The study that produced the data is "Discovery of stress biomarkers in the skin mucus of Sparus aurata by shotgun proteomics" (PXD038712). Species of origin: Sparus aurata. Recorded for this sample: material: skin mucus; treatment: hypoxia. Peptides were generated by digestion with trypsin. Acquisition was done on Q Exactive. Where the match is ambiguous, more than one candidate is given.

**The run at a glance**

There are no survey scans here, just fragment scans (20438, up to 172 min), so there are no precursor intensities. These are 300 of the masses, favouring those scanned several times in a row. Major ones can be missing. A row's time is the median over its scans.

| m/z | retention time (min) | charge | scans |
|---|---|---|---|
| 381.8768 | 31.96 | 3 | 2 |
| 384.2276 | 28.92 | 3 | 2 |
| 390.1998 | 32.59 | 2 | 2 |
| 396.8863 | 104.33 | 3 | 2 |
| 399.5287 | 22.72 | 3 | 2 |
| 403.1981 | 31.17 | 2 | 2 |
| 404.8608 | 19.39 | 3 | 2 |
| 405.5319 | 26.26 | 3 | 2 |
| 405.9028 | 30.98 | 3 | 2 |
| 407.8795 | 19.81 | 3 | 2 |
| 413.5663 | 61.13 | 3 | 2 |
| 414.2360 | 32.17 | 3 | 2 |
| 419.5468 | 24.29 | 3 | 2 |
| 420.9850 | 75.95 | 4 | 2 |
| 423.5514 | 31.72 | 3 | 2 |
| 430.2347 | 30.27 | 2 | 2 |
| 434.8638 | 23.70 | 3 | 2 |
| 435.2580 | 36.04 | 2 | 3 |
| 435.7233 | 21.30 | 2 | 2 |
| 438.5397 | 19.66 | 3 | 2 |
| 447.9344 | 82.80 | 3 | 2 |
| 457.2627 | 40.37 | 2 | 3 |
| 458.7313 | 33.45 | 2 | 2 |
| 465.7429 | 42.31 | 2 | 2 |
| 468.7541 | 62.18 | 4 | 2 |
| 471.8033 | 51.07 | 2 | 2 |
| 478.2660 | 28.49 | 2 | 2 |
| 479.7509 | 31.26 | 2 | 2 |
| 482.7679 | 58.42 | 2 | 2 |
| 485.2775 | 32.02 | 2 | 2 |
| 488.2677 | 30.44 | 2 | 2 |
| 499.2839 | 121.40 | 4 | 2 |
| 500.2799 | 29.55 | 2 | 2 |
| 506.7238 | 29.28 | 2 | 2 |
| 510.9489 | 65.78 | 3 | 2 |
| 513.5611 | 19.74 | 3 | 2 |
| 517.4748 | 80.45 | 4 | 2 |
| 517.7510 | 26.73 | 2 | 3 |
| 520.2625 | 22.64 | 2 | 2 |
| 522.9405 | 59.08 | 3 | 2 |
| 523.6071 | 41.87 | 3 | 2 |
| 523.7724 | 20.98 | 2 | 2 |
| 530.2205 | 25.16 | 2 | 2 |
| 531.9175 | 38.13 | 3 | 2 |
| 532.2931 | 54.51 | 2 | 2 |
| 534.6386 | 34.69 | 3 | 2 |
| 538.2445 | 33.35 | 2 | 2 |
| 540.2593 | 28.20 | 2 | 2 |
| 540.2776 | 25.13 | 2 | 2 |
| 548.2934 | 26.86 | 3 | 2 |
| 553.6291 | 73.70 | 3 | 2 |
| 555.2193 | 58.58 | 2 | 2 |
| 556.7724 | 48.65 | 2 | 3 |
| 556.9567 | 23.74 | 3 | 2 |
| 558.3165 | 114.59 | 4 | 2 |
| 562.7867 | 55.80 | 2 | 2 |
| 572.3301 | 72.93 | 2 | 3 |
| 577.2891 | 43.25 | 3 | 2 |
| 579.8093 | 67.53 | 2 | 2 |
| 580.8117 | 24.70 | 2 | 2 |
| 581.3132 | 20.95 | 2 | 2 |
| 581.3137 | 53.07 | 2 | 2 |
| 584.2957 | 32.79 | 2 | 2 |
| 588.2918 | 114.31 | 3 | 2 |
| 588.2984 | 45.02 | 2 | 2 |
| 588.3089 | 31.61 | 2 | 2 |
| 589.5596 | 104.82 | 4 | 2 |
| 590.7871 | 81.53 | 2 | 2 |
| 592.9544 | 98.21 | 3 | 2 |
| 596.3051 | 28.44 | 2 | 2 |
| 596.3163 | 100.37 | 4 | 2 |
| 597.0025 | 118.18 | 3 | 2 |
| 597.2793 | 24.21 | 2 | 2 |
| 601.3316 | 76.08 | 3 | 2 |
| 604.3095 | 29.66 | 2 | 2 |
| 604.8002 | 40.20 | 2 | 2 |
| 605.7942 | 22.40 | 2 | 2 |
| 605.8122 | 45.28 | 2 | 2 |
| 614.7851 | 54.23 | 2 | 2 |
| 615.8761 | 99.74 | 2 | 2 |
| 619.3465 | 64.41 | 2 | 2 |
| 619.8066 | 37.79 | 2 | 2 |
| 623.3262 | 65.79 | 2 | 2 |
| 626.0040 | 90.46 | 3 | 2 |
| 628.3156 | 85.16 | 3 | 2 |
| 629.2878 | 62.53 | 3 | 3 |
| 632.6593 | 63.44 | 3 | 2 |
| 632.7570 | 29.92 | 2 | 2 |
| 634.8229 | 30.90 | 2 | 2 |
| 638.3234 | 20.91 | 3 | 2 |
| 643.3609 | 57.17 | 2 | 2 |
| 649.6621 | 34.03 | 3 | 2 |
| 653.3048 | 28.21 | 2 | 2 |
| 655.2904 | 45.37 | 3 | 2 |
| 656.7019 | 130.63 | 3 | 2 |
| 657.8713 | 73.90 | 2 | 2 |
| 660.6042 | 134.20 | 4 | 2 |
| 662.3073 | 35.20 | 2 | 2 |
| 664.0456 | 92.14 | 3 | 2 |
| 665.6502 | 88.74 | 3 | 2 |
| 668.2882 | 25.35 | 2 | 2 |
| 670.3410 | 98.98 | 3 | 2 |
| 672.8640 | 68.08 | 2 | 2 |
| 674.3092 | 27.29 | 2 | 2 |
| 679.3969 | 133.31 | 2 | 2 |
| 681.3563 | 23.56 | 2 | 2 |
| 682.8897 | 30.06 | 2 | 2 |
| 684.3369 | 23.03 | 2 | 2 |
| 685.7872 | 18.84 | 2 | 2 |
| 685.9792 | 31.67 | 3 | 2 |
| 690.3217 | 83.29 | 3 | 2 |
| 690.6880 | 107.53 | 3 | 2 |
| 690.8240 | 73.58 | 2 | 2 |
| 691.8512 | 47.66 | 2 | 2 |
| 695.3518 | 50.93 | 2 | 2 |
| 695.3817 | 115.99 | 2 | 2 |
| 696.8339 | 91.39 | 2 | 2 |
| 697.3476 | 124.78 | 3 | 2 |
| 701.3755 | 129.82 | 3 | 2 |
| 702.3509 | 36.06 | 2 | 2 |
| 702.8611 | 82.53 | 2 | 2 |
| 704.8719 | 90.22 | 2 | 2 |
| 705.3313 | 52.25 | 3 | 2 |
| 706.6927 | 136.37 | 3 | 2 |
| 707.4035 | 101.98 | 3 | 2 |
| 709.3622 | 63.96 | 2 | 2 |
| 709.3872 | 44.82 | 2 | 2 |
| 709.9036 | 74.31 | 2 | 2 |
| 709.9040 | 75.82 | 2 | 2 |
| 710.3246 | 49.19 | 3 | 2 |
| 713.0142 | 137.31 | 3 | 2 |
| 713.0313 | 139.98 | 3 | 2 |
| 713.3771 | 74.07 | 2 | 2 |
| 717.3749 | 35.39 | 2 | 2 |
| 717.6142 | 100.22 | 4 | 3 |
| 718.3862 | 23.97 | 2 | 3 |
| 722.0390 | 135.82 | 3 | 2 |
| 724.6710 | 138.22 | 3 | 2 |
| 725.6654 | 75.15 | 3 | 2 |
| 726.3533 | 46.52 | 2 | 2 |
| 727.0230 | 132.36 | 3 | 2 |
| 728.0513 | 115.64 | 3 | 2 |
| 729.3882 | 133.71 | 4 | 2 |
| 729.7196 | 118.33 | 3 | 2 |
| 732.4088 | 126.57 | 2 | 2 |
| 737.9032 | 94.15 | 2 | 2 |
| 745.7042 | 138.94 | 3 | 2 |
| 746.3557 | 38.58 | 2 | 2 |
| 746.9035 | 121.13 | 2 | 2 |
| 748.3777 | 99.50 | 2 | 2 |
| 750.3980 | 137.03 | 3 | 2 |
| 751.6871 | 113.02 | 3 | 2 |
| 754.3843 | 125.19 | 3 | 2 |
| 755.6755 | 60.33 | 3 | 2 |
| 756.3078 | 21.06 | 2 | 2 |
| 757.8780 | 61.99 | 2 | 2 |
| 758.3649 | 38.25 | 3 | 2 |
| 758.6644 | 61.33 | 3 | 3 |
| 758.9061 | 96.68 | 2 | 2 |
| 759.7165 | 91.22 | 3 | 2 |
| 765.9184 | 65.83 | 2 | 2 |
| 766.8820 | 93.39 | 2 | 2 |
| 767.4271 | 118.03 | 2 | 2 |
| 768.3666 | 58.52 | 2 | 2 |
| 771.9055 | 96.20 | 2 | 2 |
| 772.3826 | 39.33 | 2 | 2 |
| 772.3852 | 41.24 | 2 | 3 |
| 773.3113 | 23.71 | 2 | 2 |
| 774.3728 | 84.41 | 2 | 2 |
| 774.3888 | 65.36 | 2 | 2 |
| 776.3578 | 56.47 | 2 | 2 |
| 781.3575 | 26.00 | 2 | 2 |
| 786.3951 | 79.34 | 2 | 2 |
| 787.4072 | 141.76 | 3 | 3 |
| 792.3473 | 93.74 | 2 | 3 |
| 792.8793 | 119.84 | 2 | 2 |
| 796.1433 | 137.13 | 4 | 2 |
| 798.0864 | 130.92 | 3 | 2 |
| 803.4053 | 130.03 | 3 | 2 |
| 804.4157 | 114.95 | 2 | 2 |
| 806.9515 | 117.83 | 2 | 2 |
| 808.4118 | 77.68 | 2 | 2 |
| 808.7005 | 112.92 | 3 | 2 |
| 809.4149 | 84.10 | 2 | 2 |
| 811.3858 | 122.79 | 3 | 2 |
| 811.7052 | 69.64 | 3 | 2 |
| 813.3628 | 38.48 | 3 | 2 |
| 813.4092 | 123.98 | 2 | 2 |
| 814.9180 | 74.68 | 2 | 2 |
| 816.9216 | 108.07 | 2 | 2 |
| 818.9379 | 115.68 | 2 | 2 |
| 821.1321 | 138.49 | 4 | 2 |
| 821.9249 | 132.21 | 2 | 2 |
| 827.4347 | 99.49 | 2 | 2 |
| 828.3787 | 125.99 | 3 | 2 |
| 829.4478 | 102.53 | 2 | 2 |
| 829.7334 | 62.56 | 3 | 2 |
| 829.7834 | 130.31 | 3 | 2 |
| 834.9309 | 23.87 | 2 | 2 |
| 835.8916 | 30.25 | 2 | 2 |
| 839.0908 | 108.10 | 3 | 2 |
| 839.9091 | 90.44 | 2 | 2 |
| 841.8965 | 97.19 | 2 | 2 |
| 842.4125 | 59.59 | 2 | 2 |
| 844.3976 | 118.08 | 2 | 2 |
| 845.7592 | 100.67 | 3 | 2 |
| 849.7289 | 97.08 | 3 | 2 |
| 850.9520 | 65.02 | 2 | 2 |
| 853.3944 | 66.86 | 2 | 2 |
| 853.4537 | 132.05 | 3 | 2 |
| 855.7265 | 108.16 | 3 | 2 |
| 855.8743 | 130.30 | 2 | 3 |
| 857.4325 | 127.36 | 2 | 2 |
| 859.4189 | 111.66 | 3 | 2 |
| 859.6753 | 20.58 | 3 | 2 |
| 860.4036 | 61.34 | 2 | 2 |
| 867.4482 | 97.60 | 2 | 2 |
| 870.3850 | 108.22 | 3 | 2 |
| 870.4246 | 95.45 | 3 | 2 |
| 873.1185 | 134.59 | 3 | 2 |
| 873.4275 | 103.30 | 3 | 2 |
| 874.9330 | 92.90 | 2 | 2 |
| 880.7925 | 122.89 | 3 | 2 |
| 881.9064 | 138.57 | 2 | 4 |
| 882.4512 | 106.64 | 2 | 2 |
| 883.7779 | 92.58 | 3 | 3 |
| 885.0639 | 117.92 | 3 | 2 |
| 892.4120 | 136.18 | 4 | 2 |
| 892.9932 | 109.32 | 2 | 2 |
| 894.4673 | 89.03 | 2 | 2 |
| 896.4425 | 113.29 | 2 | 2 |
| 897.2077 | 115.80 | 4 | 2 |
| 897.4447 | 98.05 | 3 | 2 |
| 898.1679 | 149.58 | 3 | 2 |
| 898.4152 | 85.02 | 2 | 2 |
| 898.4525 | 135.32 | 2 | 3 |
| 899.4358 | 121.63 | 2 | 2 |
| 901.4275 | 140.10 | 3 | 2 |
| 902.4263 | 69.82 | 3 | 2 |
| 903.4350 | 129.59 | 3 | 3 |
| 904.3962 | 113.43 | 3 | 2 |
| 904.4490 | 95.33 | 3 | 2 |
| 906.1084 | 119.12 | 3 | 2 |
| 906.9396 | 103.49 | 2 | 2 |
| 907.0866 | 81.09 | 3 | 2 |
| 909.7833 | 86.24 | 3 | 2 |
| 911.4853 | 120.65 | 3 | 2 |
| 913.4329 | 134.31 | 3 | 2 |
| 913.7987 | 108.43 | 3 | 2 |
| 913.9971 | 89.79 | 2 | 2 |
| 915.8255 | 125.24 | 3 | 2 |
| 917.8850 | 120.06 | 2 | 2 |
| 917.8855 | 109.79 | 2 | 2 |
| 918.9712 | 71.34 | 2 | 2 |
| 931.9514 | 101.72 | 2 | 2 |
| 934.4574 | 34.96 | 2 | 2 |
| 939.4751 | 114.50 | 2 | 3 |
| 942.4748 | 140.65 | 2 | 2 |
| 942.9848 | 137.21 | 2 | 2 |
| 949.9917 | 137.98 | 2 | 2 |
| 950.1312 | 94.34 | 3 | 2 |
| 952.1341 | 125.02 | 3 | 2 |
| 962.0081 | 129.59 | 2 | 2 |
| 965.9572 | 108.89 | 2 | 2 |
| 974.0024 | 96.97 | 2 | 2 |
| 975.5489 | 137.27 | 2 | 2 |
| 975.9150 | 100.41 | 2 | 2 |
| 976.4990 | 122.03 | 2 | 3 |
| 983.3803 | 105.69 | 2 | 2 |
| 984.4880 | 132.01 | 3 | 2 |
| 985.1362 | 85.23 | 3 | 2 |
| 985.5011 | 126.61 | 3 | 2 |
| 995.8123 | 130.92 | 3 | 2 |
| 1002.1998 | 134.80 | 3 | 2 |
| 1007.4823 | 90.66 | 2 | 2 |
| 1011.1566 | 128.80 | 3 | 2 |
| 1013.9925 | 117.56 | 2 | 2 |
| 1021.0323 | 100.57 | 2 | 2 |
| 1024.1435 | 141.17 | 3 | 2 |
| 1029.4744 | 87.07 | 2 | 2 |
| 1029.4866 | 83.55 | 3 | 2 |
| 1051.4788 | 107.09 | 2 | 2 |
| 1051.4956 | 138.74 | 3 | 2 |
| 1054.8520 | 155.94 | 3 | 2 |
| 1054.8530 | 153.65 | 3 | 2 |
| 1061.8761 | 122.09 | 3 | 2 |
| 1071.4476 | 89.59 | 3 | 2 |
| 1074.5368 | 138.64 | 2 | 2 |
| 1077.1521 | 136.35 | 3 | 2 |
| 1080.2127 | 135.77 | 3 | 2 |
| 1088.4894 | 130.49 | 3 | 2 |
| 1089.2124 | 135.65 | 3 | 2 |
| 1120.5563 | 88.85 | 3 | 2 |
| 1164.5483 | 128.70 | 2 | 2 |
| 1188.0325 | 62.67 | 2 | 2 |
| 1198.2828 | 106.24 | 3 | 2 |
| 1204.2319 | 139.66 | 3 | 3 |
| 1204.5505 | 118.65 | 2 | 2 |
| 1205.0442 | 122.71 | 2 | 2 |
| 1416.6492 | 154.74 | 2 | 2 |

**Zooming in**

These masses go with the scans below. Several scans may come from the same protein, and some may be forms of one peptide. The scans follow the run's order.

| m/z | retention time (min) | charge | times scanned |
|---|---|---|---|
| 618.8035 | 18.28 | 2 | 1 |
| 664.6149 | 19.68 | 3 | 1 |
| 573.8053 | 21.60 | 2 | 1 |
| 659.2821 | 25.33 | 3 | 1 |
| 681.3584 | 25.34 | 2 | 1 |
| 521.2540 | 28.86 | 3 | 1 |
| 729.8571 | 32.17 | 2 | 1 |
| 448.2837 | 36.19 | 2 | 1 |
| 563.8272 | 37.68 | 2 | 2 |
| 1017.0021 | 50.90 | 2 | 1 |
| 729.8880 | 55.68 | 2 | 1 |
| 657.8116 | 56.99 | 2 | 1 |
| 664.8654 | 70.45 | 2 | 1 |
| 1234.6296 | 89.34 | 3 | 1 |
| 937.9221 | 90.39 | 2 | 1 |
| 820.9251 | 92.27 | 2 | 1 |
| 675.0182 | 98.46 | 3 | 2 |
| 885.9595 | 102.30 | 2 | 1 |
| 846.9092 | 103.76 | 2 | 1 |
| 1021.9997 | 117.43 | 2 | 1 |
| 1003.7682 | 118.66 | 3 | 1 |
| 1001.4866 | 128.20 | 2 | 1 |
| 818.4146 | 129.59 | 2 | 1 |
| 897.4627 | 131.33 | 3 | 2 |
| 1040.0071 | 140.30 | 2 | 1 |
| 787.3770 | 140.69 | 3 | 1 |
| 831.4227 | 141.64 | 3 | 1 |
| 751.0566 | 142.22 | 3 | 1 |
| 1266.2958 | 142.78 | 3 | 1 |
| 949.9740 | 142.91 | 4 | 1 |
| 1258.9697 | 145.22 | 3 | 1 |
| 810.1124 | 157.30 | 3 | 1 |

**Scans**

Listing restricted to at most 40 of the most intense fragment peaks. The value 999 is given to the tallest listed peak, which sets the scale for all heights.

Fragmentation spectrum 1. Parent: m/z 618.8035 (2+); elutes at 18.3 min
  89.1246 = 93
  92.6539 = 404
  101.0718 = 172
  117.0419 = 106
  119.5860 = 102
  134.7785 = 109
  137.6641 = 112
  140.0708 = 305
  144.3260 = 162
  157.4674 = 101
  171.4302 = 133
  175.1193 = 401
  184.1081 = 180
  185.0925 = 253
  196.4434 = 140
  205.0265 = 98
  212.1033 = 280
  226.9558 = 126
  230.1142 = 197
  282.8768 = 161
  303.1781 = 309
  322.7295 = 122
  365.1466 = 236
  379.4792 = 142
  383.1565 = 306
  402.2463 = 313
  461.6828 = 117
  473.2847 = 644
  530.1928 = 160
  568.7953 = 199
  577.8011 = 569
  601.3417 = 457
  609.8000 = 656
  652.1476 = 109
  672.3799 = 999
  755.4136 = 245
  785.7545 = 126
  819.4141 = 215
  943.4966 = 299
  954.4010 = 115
Likeliest peptide: QTSTM[Oxidation]AQAVQR
Certainty: high, 99%
Identified fragments: y6 = 672.3799; prec-H2O²⁺ = 609.8000; y4 = 473.2847; y5 = 601.3417; y1 = 175.1193; y3 = 402.2463; y2 = 303.1781; y9-CH4SO = 943.4966; b2-H2O = 212.1033; y7-CH4SO = 755.4136; y7 = 819.4141; b2 = 230.1142; a1 = 101.0718

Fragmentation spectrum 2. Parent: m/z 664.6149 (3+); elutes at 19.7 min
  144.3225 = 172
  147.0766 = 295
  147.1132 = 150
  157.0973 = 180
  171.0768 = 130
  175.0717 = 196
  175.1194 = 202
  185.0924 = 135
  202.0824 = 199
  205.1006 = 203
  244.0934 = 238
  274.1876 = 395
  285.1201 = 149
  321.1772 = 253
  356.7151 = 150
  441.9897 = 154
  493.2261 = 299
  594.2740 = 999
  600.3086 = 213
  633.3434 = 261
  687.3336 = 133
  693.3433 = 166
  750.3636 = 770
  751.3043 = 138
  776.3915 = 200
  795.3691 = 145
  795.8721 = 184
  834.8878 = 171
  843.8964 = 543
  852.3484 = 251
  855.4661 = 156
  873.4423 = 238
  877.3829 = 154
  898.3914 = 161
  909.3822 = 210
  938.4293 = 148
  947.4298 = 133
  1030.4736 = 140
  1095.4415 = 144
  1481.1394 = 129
Likeliest peptide: SSSEDRGM[Oxidation]STGMGVTGDSSK
Certainty: medium, 75%
Lower-ranked matches: SSSEDRGMSTGM[Oxidation]GVTGDSSK - very low, 15%
The doubt is over which residue is modified.
Identified fragments (top candidate): y6 = 594.2740; y8 = 750.3636; y5 = 493.2261; a2 = 147.0766; y3 = 321.1772; b3-H2O = 244.0934; y18²⁺ = 909.3822; b2 = 175.0717; GV internal = 157.0973; y7 = 693.3433; y18-CH4SO²⁺ = 877.3829; y1 = 147.1132; y10 = 938.4293

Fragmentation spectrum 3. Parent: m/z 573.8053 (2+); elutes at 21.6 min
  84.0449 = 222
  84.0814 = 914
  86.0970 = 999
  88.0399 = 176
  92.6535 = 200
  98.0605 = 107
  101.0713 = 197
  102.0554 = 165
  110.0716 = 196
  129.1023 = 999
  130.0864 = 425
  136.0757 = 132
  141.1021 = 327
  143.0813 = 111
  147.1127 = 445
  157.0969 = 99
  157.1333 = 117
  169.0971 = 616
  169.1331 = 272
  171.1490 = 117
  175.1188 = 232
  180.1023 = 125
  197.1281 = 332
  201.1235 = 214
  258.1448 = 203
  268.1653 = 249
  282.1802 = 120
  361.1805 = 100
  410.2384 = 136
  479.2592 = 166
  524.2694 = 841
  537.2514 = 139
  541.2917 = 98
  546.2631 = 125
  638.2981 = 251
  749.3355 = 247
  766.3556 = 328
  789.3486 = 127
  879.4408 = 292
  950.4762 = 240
Likeliest peptide: VPAIQTSSSEK
Certainty: high, 99%
Identified fragments: y1-H2O = 129.1023; immonium L/I = 86.0970; immonium K-NH3 = 84.0814; y10²⁺ = 524.2694; PA internal = 169.0971; y1 = 147.1127; y1-NH3 = 130.0864; b2 = 197.1281; y7 = 766.3556; PA-CO internal = 141.1021; y8 = 879.4408; a2 = 169.1331; y6 = 638.2981; b3 = 268.1653; y7-NH3 = 749.3355; y9 = 950.4762; immonium E-H2O = 84.0449; y2-H2O = 258.1448; immonium Q = 101.0713; immonium E = 102.0554; y5 = 537.2514; PAIQ internal = 410.2384; PAI internal = 282.1802

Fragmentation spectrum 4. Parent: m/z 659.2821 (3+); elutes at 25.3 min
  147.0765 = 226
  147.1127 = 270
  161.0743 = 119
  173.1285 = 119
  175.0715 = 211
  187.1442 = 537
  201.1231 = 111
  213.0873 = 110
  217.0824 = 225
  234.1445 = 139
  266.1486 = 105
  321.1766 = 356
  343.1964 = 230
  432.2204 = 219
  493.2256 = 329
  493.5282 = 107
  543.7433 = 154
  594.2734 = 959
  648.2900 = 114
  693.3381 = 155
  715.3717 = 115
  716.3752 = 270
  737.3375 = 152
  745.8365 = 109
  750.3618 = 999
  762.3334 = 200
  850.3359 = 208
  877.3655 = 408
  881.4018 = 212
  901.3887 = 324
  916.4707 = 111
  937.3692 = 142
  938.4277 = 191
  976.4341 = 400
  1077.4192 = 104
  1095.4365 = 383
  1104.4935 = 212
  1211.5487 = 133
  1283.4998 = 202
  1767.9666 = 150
Likeliest peptide: SSSEDRGMSTGMGVTGDSSK
Certainty: high, 99%
Identified fragments: y8 = 750.3618; y6 = 594.2734; b11 = 1095.4365; y3 = 321.1766; y5 = 493.2256; y18²⁺ = 901.3887; y1 = 147.1127; a2 = 147.0765; SE internal = 217.0824; y9 = 881.4018; b2 = 175.0715; b8 = 850.3359; b13 = 1283.4998; y10 = 938.4277; y7 = 693.3381; b9 = 937.3692; y2 = 234.1445; VT-CO internal = 173.1285; VT internal = 201.1231; b11-H2O = 1077.4192

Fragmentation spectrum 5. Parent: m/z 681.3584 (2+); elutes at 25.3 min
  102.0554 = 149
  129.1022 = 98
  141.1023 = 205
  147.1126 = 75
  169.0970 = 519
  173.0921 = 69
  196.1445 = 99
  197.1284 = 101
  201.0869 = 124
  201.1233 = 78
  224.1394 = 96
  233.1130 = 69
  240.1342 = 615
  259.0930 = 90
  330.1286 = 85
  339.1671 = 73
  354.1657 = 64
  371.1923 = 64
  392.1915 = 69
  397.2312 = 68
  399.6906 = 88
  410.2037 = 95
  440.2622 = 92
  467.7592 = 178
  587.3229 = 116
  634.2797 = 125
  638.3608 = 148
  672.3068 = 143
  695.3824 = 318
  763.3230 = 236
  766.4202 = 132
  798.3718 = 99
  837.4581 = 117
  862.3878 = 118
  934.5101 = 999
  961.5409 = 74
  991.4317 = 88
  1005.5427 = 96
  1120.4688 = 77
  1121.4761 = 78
Likeliest peptide: STPAAPAAGPTPAPR
Certainty: fairly high, 90%
Identified fragments: y10 = 934.5101; PAA internal = 240.1342; y7 = 695.3824; y10²⁺ = 467.7592; y6 = 638.3608; y8 = 766.4202; y9 = 837.4581; y13²⁺ = 587.3229; y11 = 1005.5427; b5-H2O = 410.2037; y4 = 440.2622; b4-H2O = 339.1671

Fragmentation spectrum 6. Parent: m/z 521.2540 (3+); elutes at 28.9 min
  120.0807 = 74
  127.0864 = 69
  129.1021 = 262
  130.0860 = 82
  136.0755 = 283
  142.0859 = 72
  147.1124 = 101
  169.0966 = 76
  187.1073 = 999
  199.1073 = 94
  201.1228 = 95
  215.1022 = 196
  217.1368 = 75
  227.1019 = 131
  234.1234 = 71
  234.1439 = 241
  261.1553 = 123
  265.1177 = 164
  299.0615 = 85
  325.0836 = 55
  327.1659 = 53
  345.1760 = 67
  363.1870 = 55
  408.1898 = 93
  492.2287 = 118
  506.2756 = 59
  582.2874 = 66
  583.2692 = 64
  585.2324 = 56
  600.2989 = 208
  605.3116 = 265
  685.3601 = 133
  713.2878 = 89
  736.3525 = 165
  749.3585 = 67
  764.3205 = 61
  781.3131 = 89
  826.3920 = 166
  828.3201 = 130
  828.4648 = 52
Likeliest peptide: KVEQDPEMLEESK
Certainty: high, 99%
Identified fragments: y5 = 605.3116; y1-H2O = 129.1021; y2 = 234.1439; b5 = 600.2989; b7 = 826.3920; y6 = 736.3525; y4 = 492.2287; y1 = 147.1124; y1-NH3 = 130.0860; y3-H2O = 345.1760; b5-H2O = 582.2874; b5-NH3 = 583.2692; y3 = 363.1870

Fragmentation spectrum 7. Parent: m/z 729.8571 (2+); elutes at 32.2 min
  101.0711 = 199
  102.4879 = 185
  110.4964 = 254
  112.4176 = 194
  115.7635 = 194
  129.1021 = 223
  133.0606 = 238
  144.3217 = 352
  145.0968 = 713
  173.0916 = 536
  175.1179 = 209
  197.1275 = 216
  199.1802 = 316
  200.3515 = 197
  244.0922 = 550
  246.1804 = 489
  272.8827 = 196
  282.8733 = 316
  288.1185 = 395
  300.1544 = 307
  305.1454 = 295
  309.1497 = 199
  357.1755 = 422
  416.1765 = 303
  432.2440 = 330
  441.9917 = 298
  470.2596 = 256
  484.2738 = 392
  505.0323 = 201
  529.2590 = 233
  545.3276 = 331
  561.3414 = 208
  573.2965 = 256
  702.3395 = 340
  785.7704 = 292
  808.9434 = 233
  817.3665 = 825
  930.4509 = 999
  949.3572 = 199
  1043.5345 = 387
Likeliest peptide: TADQLLDETSHTK
Certainty: high, 99%
Identified fragments: y8 = 930.4509; y7 = 817.3665; a2 = 145.0968; b2 = 173.0916; DQL internal = 357.1755; b3 = 288.1185; y9 = 1043.5345; y6 = 702.3395; b4 = 416.1765; DQLL internal = 470.2596; y5 = 573.2965; b5 = 529.2590; y1-H2O = 129.1021; immonium Q = 101.0711

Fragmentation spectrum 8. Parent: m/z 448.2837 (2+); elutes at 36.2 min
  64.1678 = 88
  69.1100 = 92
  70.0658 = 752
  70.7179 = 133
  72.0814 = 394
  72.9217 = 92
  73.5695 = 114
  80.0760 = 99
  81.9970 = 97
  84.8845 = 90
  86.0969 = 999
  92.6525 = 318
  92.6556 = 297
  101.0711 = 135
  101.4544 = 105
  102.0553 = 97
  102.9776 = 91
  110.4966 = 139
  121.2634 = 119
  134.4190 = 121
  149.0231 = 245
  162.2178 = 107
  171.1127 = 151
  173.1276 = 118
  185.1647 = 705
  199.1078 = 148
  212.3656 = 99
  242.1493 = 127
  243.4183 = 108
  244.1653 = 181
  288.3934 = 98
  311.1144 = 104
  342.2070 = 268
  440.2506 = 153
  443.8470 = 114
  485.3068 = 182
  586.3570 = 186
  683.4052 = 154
Likeliest peptide: VIPTIQPK
Certainty: high, 98%
Identified fragments: immonium L/I = 86.0969; immonium P = 70.0658; a2 = 185.1647; immonium V = 72.0814; y6²⁺ = 342.2070; y5 = 586.3570; y4 = 485.3068; y2 = 244.1653; y6 = 683.4052; PTIQ internal = 440.2506; PT-CO internal = 171.1127; PT internal = 199.1078; immonium Q = 101.0711; IQ internal = 242.1493

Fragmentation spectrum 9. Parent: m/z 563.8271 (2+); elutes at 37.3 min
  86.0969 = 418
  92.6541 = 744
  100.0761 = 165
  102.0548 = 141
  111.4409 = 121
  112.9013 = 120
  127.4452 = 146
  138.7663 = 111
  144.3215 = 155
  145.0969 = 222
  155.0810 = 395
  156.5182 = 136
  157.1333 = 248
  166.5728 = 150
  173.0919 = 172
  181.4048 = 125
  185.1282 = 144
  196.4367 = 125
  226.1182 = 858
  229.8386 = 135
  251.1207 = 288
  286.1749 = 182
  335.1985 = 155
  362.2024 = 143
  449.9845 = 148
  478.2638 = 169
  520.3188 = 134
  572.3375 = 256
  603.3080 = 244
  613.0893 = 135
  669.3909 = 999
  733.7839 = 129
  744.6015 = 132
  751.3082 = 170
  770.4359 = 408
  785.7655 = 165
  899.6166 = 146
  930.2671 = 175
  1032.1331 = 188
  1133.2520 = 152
Likeliest peptide: ATAITPPLSQK
Certainty: high, 99%
Identified fragments: y6 = 669.3909; b3-H2O = 226.1182; immonium L/I = 86.0969; y7 = 770.4359; b2-H2O = 155.0810; y5 = 572.3375; AI-CO internal = 157.1333; a2 = 145.0969; TAI internal = 286.1749; b2 = 173.0919; y6²⁺ = 335.1985; AI internal = 185.1282; y3 = 362.2024

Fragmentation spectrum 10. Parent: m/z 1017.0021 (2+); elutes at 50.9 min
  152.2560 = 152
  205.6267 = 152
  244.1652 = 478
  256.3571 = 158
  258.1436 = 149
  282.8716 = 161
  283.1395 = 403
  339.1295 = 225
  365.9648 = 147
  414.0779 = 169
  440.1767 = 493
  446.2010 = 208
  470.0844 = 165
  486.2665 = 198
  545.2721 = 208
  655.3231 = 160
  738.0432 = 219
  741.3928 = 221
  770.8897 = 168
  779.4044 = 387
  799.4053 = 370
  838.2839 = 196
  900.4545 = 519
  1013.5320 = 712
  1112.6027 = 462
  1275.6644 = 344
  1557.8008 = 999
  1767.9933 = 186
Likeliest peptide: ESGTTPGQYVLTGQQGGQPK
Certainty: fairly high, 90%
Identified fragments: y15 = 1557.8008; y10 = 1013.5320; y9 = 900.4545; y2 = 244.1652; y11 = 1112.6027; PGQ internal = 283.1395; y15²⁺ = 779.4044; y8 = 799.4053; y12 = 1275.6644; PGQY internal = 446.2010; PGQYV internal = 545.2721; y5 = 486.2665; y15-NH3²⁺ = 770.8897

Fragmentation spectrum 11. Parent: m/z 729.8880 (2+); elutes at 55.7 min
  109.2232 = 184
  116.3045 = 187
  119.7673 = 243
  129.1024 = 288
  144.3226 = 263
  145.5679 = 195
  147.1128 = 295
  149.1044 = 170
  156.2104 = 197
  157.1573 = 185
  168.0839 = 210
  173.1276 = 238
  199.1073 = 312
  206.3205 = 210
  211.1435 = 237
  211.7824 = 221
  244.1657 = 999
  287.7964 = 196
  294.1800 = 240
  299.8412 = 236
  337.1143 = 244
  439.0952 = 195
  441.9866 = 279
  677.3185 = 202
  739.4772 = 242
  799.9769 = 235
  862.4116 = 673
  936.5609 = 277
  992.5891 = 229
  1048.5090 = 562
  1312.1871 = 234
Likeliest peptide: IPTVSVSSEESVPK
Certainty: fairly high, 90%
Identified fragments: y2 = 244.1657; y8 = 862.4116; y10 = 1048.5090; y1 = 147.1128; y1-H2O = 129.1024; b3-H2O = 294.1800; b2 = 211.1435

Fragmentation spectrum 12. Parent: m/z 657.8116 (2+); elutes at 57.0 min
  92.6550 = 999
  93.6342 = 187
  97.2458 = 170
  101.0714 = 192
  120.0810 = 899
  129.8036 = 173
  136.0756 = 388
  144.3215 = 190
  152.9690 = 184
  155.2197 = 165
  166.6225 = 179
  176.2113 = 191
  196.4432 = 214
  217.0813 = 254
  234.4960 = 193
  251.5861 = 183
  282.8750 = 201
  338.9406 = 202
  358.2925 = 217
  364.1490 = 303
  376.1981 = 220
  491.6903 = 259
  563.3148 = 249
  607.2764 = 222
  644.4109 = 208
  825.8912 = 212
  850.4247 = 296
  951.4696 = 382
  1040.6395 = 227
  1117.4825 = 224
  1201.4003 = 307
Likeliest peptide: DTFTDTAISSTR
Certainty: fairly high, 90%
Identified fragments: immonium F = 120.0810; y9 = 951.4696; b3 = 364.1490; y8 = 850.4247; b2 = 217.0813; y5 = 563.3148

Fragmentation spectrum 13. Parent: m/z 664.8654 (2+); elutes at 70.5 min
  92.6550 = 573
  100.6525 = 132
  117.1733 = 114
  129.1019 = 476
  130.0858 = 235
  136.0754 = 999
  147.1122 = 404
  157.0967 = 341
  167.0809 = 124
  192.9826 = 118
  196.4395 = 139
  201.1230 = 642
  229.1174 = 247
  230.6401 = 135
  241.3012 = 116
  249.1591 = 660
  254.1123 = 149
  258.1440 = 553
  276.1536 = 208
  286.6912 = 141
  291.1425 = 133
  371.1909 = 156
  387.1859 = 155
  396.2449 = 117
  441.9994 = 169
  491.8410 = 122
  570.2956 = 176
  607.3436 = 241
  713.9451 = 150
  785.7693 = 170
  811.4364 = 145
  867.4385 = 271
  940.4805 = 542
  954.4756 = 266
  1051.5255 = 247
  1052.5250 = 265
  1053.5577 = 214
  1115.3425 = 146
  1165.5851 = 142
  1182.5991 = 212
Likeliest peptide: DLANRLQELEK
Certainty: high, 99%
Identified fragments: a2 = 201.1230; y2-H2O = 258.1440; b8 = 940.4805; y1-H2O = 129.1019; y1 = 147.1122; b2 = 229.1174; y10²⁺ = 607.3436; y1-NH3 = 130.0858; b9 = 1053.5577; b10 = 1182.5991; y2 = 276.1536; b5 = 570.2956; LQE internal = 371.1909; b7 = 811.4364; b10-NH3 = 1165.5851

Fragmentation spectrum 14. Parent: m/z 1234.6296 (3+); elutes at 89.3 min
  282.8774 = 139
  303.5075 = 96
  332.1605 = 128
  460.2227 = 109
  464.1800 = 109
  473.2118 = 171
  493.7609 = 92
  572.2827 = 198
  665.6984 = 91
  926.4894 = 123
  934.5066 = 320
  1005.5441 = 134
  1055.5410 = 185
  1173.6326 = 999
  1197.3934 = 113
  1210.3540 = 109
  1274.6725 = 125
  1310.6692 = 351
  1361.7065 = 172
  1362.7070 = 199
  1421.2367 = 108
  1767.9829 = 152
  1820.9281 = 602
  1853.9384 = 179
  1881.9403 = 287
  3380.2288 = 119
Likeliest peptide: ELQQSIAREPSAPNFNVPAYQSTPAAPAAGPTPAPR
Certainty: fairly high, 90%
Identified fragments: y13 = 1173.6326; y19 = 1820.9281; b12 = 1310.6692; y10 = 934.5066; b17 = 1881.9403; y15 13C = 1362.7070; PNFNV internal = 572.2827; b9 = 1055.5410; a17 = 1853.9384; y15 = 1361.7065; PNFN internal = 473.2118; y11 = 1005.5441; PAY internal = 332.1605; y14 = 1274.6725; b8 = 926.4894

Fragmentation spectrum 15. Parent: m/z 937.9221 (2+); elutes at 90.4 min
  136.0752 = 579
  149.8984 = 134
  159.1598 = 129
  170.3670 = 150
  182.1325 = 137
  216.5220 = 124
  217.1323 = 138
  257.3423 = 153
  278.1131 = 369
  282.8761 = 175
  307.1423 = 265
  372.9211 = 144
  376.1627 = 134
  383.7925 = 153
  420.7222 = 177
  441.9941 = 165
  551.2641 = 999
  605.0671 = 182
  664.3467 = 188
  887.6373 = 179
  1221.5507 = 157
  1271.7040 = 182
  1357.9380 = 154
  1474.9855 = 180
Likeliest peptide: YNFQTANEQDLPFC[Carbamidomethyl]K
Certainty: fairly high, 90%
Identified fragments: y4 = 551.2641; immonium Y = 136.0752; b2 = 278.1131; y2 = 307.1423; y5 = 664.3467; y10 = 1221.5507

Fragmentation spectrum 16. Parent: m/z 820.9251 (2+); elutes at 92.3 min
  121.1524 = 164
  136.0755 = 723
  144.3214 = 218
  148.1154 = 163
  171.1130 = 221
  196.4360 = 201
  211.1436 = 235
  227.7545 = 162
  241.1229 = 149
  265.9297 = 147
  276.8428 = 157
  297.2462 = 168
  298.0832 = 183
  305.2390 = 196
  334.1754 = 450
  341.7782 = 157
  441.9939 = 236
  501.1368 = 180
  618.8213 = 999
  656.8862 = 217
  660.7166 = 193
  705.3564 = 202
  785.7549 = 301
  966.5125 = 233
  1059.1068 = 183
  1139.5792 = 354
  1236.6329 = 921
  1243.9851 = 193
Likeliest peptide: VAYAPPLFNQTYTR
Certainty: fairly high, 90%
Identified fragments: y10²⁺ = 618.8213; y10 = 1236.6329; immonium Y = 136.0755; b3 = 334.1754; y9 = 1139.5792; PL internal = 211.1436; b2 = 171.1130

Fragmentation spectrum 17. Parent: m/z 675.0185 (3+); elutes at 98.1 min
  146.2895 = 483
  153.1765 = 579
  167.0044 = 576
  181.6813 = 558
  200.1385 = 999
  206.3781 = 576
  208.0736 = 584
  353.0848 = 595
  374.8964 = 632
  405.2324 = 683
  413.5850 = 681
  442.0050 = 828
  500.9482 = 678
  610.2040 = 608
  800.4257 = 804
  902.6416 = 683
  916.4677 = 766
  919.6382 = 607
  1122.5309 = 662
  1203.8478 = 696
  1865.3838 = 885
Likeliest peptide: no peptide assigned

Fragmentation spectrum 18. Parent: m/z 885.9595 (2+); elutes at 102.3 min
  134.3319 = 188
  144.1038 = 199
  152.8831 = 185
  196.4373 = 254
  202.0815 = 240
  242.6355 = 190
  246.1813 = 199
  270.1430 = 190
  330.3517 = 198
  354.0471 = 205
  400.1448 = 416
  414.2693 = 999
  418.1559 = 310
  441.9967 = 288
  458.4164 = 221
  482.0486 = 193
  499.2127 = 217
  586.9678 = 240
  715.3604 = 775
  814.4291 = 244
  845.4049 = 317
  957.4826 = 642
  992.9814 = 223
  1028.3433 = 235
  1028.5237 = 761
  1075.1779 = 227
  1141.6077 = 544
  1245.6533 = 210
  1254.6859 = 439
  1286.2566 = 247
Likeliest peptide: SNSEVLLALEGDEPAVK
Certainty: high, 99%
Identified fragments: y4 = 414.2693; y7 = 715.3604; y10 = 1028.5237; y9 = 957.4826; y11 = 1141.6077; y12 = 1254.6859; b4-H2O = 400.1448; b4 = 418.1559; b8 = 814.4291; b2 = 202.0815; b5-H2O = 499.2127; y2 = 246.1813

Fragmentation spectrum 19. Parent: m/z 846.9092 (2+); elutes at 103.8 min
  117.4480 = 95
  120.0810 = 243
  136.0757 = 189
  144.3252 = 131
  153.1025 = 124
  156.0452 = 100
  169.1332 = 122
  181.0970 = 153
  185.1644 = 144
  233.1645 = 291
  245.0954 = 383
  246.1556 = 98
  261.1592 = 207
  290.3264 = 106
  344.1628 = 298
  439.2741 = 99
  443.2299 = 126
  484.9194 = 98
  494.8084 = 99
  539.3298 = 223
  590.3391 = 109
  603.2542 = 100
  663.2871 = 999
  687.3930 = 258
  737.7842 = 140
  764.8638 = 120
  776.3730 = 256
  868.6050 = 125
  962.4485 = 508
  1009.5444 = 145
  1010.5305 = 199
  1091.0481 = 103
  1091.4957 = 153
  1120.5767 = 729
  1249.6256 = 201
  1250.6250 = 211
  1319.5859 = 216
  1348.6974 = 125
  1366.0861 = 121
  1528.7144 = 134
Likeliest peptide: IFINNEWLPSC[Carbamidomethyl]SGR
Certainty: fairly high, 90%
Identified fragments: y6 = 663.2871; y8 = 962.4485; a2 = 233.1645; y7 = 776.3730; immonium F = 120.0810; y11 = 1319.5859; b2 = 261.1592; y9 = 1091.4957

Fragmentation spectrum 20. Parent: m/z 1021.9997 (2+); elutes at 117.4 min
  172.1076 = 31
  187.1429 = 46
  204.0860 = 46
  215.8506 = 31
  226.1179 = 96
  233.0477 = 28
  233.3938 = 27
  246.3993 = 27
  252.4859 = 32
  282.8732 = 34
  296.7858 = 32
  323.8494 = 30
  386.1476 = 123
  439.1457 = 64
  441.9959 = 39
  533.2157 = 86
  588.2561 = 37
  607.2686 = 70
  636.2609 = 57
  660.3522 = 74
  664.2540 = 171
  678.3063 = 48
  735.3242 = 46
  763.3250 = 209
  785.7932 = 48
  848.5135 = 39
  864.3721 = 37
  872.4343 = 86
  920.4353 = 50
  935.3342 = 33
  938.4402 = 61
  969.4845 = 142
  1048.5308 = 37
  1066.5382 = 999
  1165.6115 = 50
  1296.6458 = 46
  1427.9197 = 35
Likeliest peptide: TLPGAC[Carbamidomethyl]FMVPPPDAEALEK
Certainty: fairly high, 90%
Identified fragments: y10 = 1066.5382; PGAC[Carbamidomethyl]FM internal = 664.2540; y9 = 969.4845; PGAC[Carbamidomethyl] internal = 386.1476; PGA internal = 226.1179; y8 = 872.4343; PGAC[Carbamidomethyl]F internal = 533.2157; y6 = 660.3522; PPPDAE internal = 607.2686; C[Carbamidomethyl]FM internal = 439.1457; y11 = 1165.6115; a2 = 187.1429; y12 = 1296.6458; y10-H2O = 1048.5308

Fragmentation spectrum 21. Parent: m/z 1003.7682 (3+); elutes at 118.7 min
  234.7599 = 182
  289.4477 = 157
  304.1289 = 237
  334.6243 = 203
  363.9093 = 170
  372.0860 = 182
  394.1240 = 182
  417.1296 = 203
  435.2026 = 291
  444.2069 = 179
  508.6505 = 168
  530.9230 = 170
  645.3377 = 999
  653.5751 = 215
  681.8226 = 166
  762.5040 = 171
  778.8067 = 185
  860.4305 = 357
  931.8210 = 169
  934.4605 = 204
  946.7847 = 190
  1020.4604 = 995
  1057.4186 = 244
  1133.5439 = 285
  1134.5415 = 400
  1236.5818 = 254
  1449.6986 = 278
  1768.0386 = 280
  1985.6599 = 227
Likeliest peptide: AYC[Carbamidomethyl]EPC[Carbamidomethyl]YINTLETC[Carbamidomethyl]TIC[Carbamidomethyl]SQPIMER
Certainty: fairly high, 90%
Identified fragments: y5 = 645.3377; y8 = 1020.4604; y9 13C = 1134.5415; y7 = 860.4305; y3 = 435.2026; y9 = 1133.5439; b8 = 1057.4186

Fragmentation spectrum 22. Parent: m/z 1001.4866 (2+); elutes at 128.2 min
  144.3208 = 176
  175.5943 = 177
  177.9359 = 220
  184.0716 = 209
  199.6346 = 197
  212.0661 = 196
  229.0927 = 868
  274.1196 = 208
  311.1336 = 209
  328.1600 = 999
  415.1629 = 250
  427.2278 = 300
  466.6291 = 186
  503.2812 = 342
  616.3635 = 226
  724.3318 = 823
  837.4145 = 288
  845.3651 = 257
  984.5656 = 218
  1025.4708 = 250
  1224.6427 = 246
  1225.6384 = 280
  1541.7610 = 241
Likeliest peptide: NNVVFFQQGMLPAMDYK
Certainty: fairly high, 90%
Identified fragments: b3 = 328.1600; b2 = 229.0927; y6 = 724.3318; b4 = 427.2278; y7 = 837.4145; PAMD internal = 415.1629; y9 = 1025.4708; b3-NH3 = 311.1336; b2-NH3 = 212.0661

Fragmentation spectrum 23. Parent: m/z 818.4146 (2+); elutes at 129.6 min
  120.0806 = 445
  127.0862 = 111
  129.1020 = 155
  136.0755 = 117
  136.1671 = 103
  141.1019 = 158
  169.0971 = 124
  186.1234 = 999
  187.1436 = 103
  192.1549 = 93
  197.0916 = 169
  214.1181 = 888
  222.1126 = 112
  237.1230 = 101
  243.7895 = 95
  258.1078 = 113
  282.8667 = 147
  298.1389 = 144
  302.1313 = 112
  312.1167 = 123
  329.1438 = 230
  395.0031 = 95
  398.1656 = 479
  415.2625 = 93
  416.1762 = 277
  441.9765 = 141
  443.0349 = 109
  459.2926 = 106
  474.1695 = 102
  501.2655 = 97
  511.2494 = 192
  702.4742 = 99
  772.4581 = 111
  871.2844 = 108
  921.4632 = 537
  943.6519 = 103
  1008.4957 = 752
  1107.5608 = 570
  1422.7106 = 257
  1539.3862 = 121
Likeliest peptide: NVDSIVSGFEEQLAK
Certainty: high, 99%
Identified fragments: a2 = 186.1234; b2 = 214.1181; y9 = 1008.4957; y10 = 1107.5608; y8 = 921.4632; b4-H2O = 398.1656; immonium F = 120.0806; b4 = 416.1762; y13 = 1422.7106; b3 = 329.1438; b5-H2O = 511.2494; b2-NH3 = 197.0916; y1-H2O = 129.1020; b3-NH3 = 312.1167; EQ internal = 258.1078; VDS internal = 302.1313; y4 = 459.2926

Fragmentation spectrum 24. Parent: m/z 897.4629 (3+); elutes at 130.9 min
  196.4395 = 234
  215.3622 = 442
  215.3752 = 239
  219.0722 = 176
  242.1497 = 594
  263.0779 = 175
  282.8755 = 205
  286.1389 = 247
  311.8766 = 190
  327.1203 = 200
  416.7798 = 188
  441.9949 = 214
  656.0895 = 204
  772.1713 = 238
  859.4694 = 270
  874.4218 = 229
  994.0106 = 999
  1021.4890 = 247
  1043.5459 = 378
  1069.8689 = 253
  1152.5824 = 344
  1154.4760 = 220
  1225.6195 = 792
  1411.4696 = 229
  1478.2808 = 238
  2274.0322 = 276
Likeliest peptide: LQFTDVPGDIFANQC[Carbamidomethyl]VRNELVVR
Certainty: low, 60%
Identified fragments: y17²⁺ = 994.0106; b2 = 242.1497; y18²⁺ = 1043.5459; y14²⁺ = 859.4694; GDI internal = 286.1389

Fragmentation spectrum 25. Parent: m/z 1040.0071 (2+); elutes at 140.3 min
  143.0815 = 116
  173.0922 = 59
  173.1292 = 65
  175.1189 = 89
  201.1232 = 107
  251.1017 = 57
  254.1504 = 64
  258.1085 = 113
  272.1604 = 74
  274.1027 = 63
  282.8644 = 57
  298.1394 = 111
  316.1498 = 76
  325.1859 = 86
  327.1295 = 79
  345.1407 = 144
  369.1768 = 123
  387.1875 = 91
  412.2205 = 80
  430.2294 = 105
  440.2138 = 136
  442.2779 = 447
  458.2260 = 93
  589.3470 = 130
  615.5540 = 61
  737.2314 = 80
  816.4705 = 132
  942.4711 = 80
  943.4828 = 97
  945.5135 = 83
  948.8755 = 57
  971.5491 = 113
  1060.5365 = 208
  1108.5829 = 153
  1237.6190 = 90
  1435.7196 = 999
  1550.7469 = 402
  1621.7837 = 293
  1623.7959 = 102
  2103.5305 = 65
Likeliest peptide: AADSLADPTEYENLFPGLR
Certainty: high, 99%
Identified fragments: y12 = 1435.7196; y4 = 442.2779; y13 = 1550.7469; y14 = 1621.7837; y9 = 1108.5829; b4 = 345.1407; b5-H2O = 440.2138; y7 = 816.4705; y5 = 589.3470; b2 = 143.0815; b3 = 258.1085; DSL-H2O internal = 298.1394; SL internal = 201.1232; a5 = 430.2294; b5 = 458.2260; ADSL internal = 387.1875; y10 = 1237.6190; y1 = 175.1189; y8 = 945.5135; b4-H2O = 327.1295; DSL internal = 316.1498; SLA internal = 272.1604; SL-CO internal = 173.1292; SLA-H2O internal = 254.1504; ADS internal = 274.1027

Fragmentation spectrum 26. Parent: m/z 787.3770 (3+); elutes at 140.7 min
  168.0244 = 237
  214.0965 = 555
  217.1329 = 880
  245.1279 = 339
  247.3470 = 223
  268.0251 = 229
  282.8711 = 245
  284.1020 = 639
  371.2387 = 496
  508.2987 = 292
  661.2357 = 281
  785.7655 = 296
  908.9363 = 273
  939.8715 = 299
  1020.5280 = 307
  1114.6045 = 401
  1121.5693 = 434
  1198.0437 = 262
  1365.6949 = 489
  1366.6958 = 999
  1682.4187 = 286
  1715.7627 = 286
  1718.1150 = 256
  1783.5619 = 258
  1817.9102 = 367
Likeliest peptide: WNPFATDYPFTTFTYHPVR
Certainty: fairly high, 90%
Identified fragments: b2-NH3 = 284.1020; y3 = 371.2387; y11 = 1365.6949; y9 = 1121.5693; y8 = 1020.5280; y4 = 508.2987

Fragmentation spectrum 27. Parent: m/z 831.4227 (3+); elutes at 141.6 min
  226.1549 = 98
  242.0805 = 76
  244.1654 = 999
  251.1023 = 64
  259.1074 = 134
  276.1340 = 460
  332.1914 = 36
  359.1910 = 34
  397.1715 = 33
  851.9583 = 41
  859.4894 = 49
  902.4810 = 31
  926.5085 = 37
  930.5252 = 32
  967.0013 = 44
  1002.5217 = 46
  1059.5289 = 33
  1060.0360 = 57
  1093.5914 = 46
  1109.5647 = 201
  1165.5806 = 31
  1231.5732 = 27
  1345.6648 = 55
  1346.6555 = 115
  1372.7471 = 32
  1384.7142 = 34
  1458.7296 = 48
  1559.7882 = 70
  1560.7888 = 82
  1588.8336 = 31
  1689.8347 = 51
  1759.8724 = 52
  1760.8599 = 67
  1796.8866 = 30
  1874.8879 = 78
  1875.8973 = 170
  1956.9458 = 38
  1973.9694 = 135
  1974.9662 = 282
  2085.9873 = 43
Likeliest peptide: FQVDAETLSESLERLNSTLDPK
Certainty: fairly high, 90%
Identified fragments: y2 = 244.1654; b2 = 276.1340; b2-NH3 = 259.1074; y2-H2O = 226.1549; y19²⁺ 13C = 1060.0360; y3 = 359.1910; y19²⁺ = 1059.5289; y12 = 1372.7471; y14 = 1588.8336
Probably mixed in: DYSGFYATIAELQGK, charge 2, m/z 831.90; its peaks: y3 = 332.1914; y8 = 859.4894; y9 = 930.5252; y10 = 1093.5914; y13 = 1384.7142

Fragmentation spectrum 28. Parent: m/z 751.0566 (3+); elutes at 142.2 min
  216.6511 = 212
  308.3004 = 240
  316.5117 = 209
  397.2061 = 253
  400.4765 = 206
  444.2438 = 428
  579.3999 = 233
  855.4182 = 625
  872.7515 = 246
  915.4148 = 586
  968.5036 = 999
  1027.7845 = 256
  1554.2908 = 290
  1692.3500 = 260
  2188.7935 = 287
Likeliest peptide: MRYVAAYLLAALGGNENPEAK
Certainty: low, 60%
Identified fragments: b8 = 968.5036; b7 = 855.4182; y9 = 915.4148; y4 = 444.2438

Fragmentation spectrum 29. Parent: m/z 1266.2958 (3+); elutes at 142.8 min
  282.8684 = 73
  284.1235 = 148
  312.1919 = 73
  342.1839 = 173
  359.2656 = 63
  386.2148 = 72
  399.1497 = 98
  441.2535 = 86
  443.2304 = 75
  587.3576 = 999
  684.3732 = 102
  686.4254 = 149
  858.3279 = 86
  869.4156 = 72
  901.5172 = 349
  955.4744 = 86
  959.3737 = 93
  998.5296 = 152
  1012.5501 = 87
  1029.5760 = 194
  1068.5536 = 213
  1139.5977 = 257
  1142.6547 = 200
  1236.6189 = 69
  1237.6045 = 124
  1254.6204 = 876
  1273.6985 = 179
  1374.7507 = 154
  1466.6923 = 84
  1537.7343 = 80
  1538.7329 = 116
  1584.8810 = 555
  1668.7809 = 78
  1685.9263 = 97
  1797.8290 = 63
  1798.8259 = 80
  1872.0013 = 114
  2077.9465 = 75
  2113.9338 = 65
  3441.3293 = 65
Likeliest peptide: QTRPAQSWLADPDAMEQGETPLTMLQSQVPMIVK
Certainty: high, 99%
Identified fragments: y5 = 587.3576; b11 = 1254.6204; y14 = 1584.8810; y8 = 901.5172; b10 = 1139.5977; b9 = 1068.5536; y10 = 1142.6547; y9 = 1029.5760; y11 = 1273.6985; PMI internal = 342.1839; y12 = 1374.7507; y6 = 686.4254; ADP internal = 284.1235; b11-NH3 = 1237.6045; b14 13C = 1538.7329; y17 = 1872.0013; PLTMLQ internal = 684.3732; ADPD internal = 399.1497; y15 = 1685.9263; y9-NH3 = 1012.5501; VPMI internal = 441.2535; b8 = 955.4744; b13 = 1466.6923; b14 = 1537.7343; b16 13C = 1798.8259; b15 = 1668.7809; PLTM internal = 443.2304; TPL internal = 312.1919; b3 = 386.2148; b11-H2O = 1236.6189; b16 = 1797.8290; y3 = 359.2656

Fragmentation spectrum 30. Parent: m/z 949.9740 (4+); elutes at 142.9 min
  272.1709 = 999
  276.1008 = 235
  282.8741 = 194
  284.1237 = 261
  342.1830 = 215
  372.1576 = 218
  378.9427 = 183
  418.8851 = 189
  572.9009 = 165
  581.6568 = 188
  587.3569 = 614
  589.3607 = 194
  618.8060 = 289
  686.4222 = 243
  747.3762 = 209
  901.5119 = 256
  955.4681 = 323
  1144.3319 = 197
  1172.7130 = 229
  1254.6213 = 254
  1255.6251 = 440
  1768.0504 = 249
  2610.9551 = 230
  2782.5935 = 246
The same neutral mass as scan 29, at another charge and at about the same time. The peaks in common include that scan's b8, b11, y5, y6 and y8.
Likeliest peptide: QTRPAQSWLADPDAMEQGETPLTMLQSQVPMIVK
Certainty: low, 60%
Identified fragments: y5 = 587.3569; b8 = 955.4681; b11-H2O²⁺ = 618.8060; ADP internal = 284.1237; y8 = 901.5119; b11 = 1254.6213; y6 = 686.4222; PMI internal = 342.1830

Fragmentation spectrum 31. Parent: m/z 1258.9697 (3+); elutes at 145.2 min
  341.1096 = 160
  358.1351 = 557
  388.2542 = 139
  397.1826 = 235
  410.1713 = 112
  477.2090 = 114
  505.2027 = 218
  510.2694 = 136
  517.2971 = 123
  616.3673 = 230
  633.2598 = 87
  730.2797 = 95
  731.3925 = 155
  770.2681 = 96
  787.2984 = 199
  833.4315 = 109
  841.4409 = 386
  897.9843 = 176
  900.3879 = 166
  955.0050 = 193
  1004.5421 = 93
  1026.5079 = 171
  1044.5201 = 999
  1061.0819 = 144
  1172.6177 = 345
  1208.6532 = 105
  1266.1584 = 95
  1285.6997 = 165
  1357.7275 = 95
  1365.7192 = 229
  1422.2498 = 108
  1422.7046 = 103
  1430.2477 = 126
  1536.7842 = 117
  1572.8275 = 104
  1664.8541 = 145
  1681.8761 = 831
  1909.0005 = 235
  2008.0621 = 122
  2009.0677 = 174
Likeliest peptide: NQDFQNGLQSLDFFLVNLPNNAIKPTDDVEQIK
Certainty: high, 99%
Identified fragments: y9 = 1044.5201; y15 = 1681.8761; b3 = 358.1351; y15²⁺ = 841.4409; y10 = 1172.6177; y17 = 1909.0005; PNNA internal = 397.1826; y5 = 616.3673; y24²⁺ = 1365.7192; b4 = 505.2027; b7-NH3 = 787.2984; y17²⁺ = 955.0050; y16²⁺ = 897.9843; y18 13C = 2009.0677; y9-H2O = 1026.5079; b8-NH3 = 900.3879; y11 = 1285.6997; b3-NH3 = 341.1096; y6 = 731.3925; y15-NH3 = 1664.8541; y19²⁺ = 1061.0819; y3 = 388.2542; PNNAI internal = 510.2694; y4 = 517.2971; y18 = 2008.0621; a4 = 477.2090; DFF internal = 410.1713; b6-NH3 = 730.2797; y18²⁺ = 1004.5421; b5 = 633.2598

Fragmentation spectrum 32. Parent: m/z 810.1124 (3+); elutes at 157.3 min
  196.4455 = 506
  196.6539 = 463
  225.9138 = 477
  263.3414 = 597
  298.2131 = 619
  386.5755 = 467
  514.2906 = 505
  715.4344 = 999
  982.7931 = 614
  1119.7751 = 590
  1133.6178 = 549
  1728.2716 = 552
Likeliest peptide: IAIIVDDIIDDVGDFVAAAEILK
Certainty: low, 60%
Identified fragments: y7 = 715.4344; b3 = 298.2131; y11 = 1133.6178

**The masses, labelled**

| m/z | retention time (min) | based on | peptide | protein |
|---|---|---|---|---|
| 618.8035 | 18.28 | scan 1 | QTSTM[Oxidation]AQAVQR | Envoplakin-like (A0A671U1Y1) |
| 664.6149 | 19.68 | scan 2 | SSSEDRGM[Oxidation]STGMGVTGDSSK (site uncertain) | fam83hb |
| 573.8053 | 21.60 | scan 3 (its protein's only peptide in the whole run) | VPAIQTSSSEK | DST (rests on one peptide) |
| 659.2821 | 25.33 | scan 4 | SSSEDRGMSTGMGVTGDSSK | fam83hb |
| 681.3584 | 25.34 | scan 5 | STPAAPAAGPTPAPR | pdcd6ip |
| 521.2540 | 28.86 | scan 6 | KVEQDPEMLEESK | Envoplakin-like (A0A671U1Y1) |
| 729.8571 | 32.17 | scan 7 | TADQLLDETSHTK | Envoplakin-like (A0A671U1Y1) |
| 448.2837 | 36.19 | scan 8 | VIPTIQPK | Envoplakin-like (A0A671U1Y1) |
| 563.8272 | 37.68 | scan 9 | ATAITPPLSQK | pdcd6ip |
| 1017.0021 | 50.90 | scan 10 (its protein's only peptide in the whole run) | ESGTTPGQYVLTGQQGGQPK | SHC1 (rests on one peptide) |
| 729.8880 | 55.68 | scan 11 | IPTVSVSSEESVPK | fam83hb |
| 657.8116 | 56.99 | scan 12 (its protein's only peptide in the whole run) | DTFTDTAISSTR | Ataxin-2-like protein (A0A671YLL6) (rests on one peptide) |
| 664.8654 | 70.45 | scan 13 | DLANRLQELEK | a variant or close relative of Envoplakin-like (A0A671U1Y1) |
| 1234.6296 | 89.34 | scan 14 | ELQQSIAREPSAPNFNVPAYQSTPAAPAAGPTPAPR | pdcd6ip |
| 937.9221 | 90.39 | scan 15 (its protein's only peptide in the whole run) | YNFQTANEQDLPFC[Carbamidomethyl]K | CSK (rests on one peptide) |
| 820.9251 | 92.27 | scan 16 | VAYAPPLFNQTYTR | FAM151A |
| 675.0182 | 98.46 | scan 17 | no label | - |
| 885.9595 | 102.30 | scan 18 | SNSEVLLALEGDEPAVK | Envoplakin-like (A0A671U1Y1) |
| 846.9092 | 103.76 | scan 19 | IFINNEWLPSC[Carbamidomethyl]SGR | ALDH1A3 |
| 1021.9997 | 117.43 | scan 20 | TLPGAC[Carbamidomethyl]FMVPPPDAEALEK | Envoplakin-like (A0A671U1Y1) |
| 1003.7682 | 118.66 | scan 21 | AYC[Carbamidomethyl]EPC[Carbamidomethyl]YINTLETC[Carbamidomethyl]TIC[Carbamidomethyl]SQPIMER | LPP |
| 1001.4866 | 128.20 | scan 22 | NNVVFFQQGMLPAMDYK | UAP1 |
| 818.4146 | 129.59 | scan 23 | NVDSIVSGFEEQLAK | Envoplakin-like (A0A671U1Y1) |
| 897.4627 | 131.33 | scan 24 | LQFTDVPGDIFANQC[Carbamidomethyl]VRNELVVR (uncertain) | G6PD, if the peptide is right |
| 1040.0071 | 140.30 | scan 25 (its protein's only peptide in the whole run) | AADSLADPTEYENLFPGLR | COPB2 (rests on one peptide) |
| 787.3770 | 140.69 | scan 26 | WNPFATDYPFTTFTYHPVR | LPP |
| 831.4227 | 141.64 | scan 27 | FQVDAETLSESLERLNSTLDPK | Envoplakin-like (A0A671U1Y1) |
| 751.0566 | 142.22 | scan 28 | MRYVAAYLLAALGGNENPEAK (uncertain) | Large ribosomal subunit protein P2 (A0A671TSZ7), if the peptide is right |
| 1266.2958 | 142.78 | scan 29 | QTRPAQSWLADPDAMEQGETPLTMLQSQVPMIVK | CAND1 |
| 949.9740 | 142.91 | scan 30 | QTRPAQSWLADPDAMEQGETPLTMLQSQVPMIVK (uncertain) | CAND1, if the peptide is right |
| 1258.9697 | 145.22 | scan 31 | NQDFQNGLQSLDFFLVNLPNNAIKPTDDVEQIK | Envoplakin-like (A0A671U1Y1) |
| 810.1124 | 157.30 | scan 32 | IAIIVDDIIDDVGDFVAAAEILK (uncertain) | PRPSAP1, if the peptide is right |

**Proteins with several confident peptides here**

- Scans 1, 6, 7, 8, 13, 18, 20, 23, 27 and 31: 10 peptides of Envoplakin-like (LOC115575925, A0A671U1Y1) or of its close relatives.
- Scans 2, 4 and 11: 2 peptides of Family with sequence similarity 83 member Hb (fam83hb, A0A671UF93). These scans cover residues 871-884 and 1050-1069 of its 1202 residues.
- Scans 5, 9 and 14: 3 peptides of Programmed cell death 6-interacting protein (pdcd6ip, A0A671U1Q6). These scans cover residues 339-349 and 707-742 of its 935 residues.
- Scans 21 and 26: 2 peptides of LIM domain containing preferred translocation partner in lipoma (LPP, A0A671UR65). These scans cover residues 416-439 and 635-653 of its 728 residues.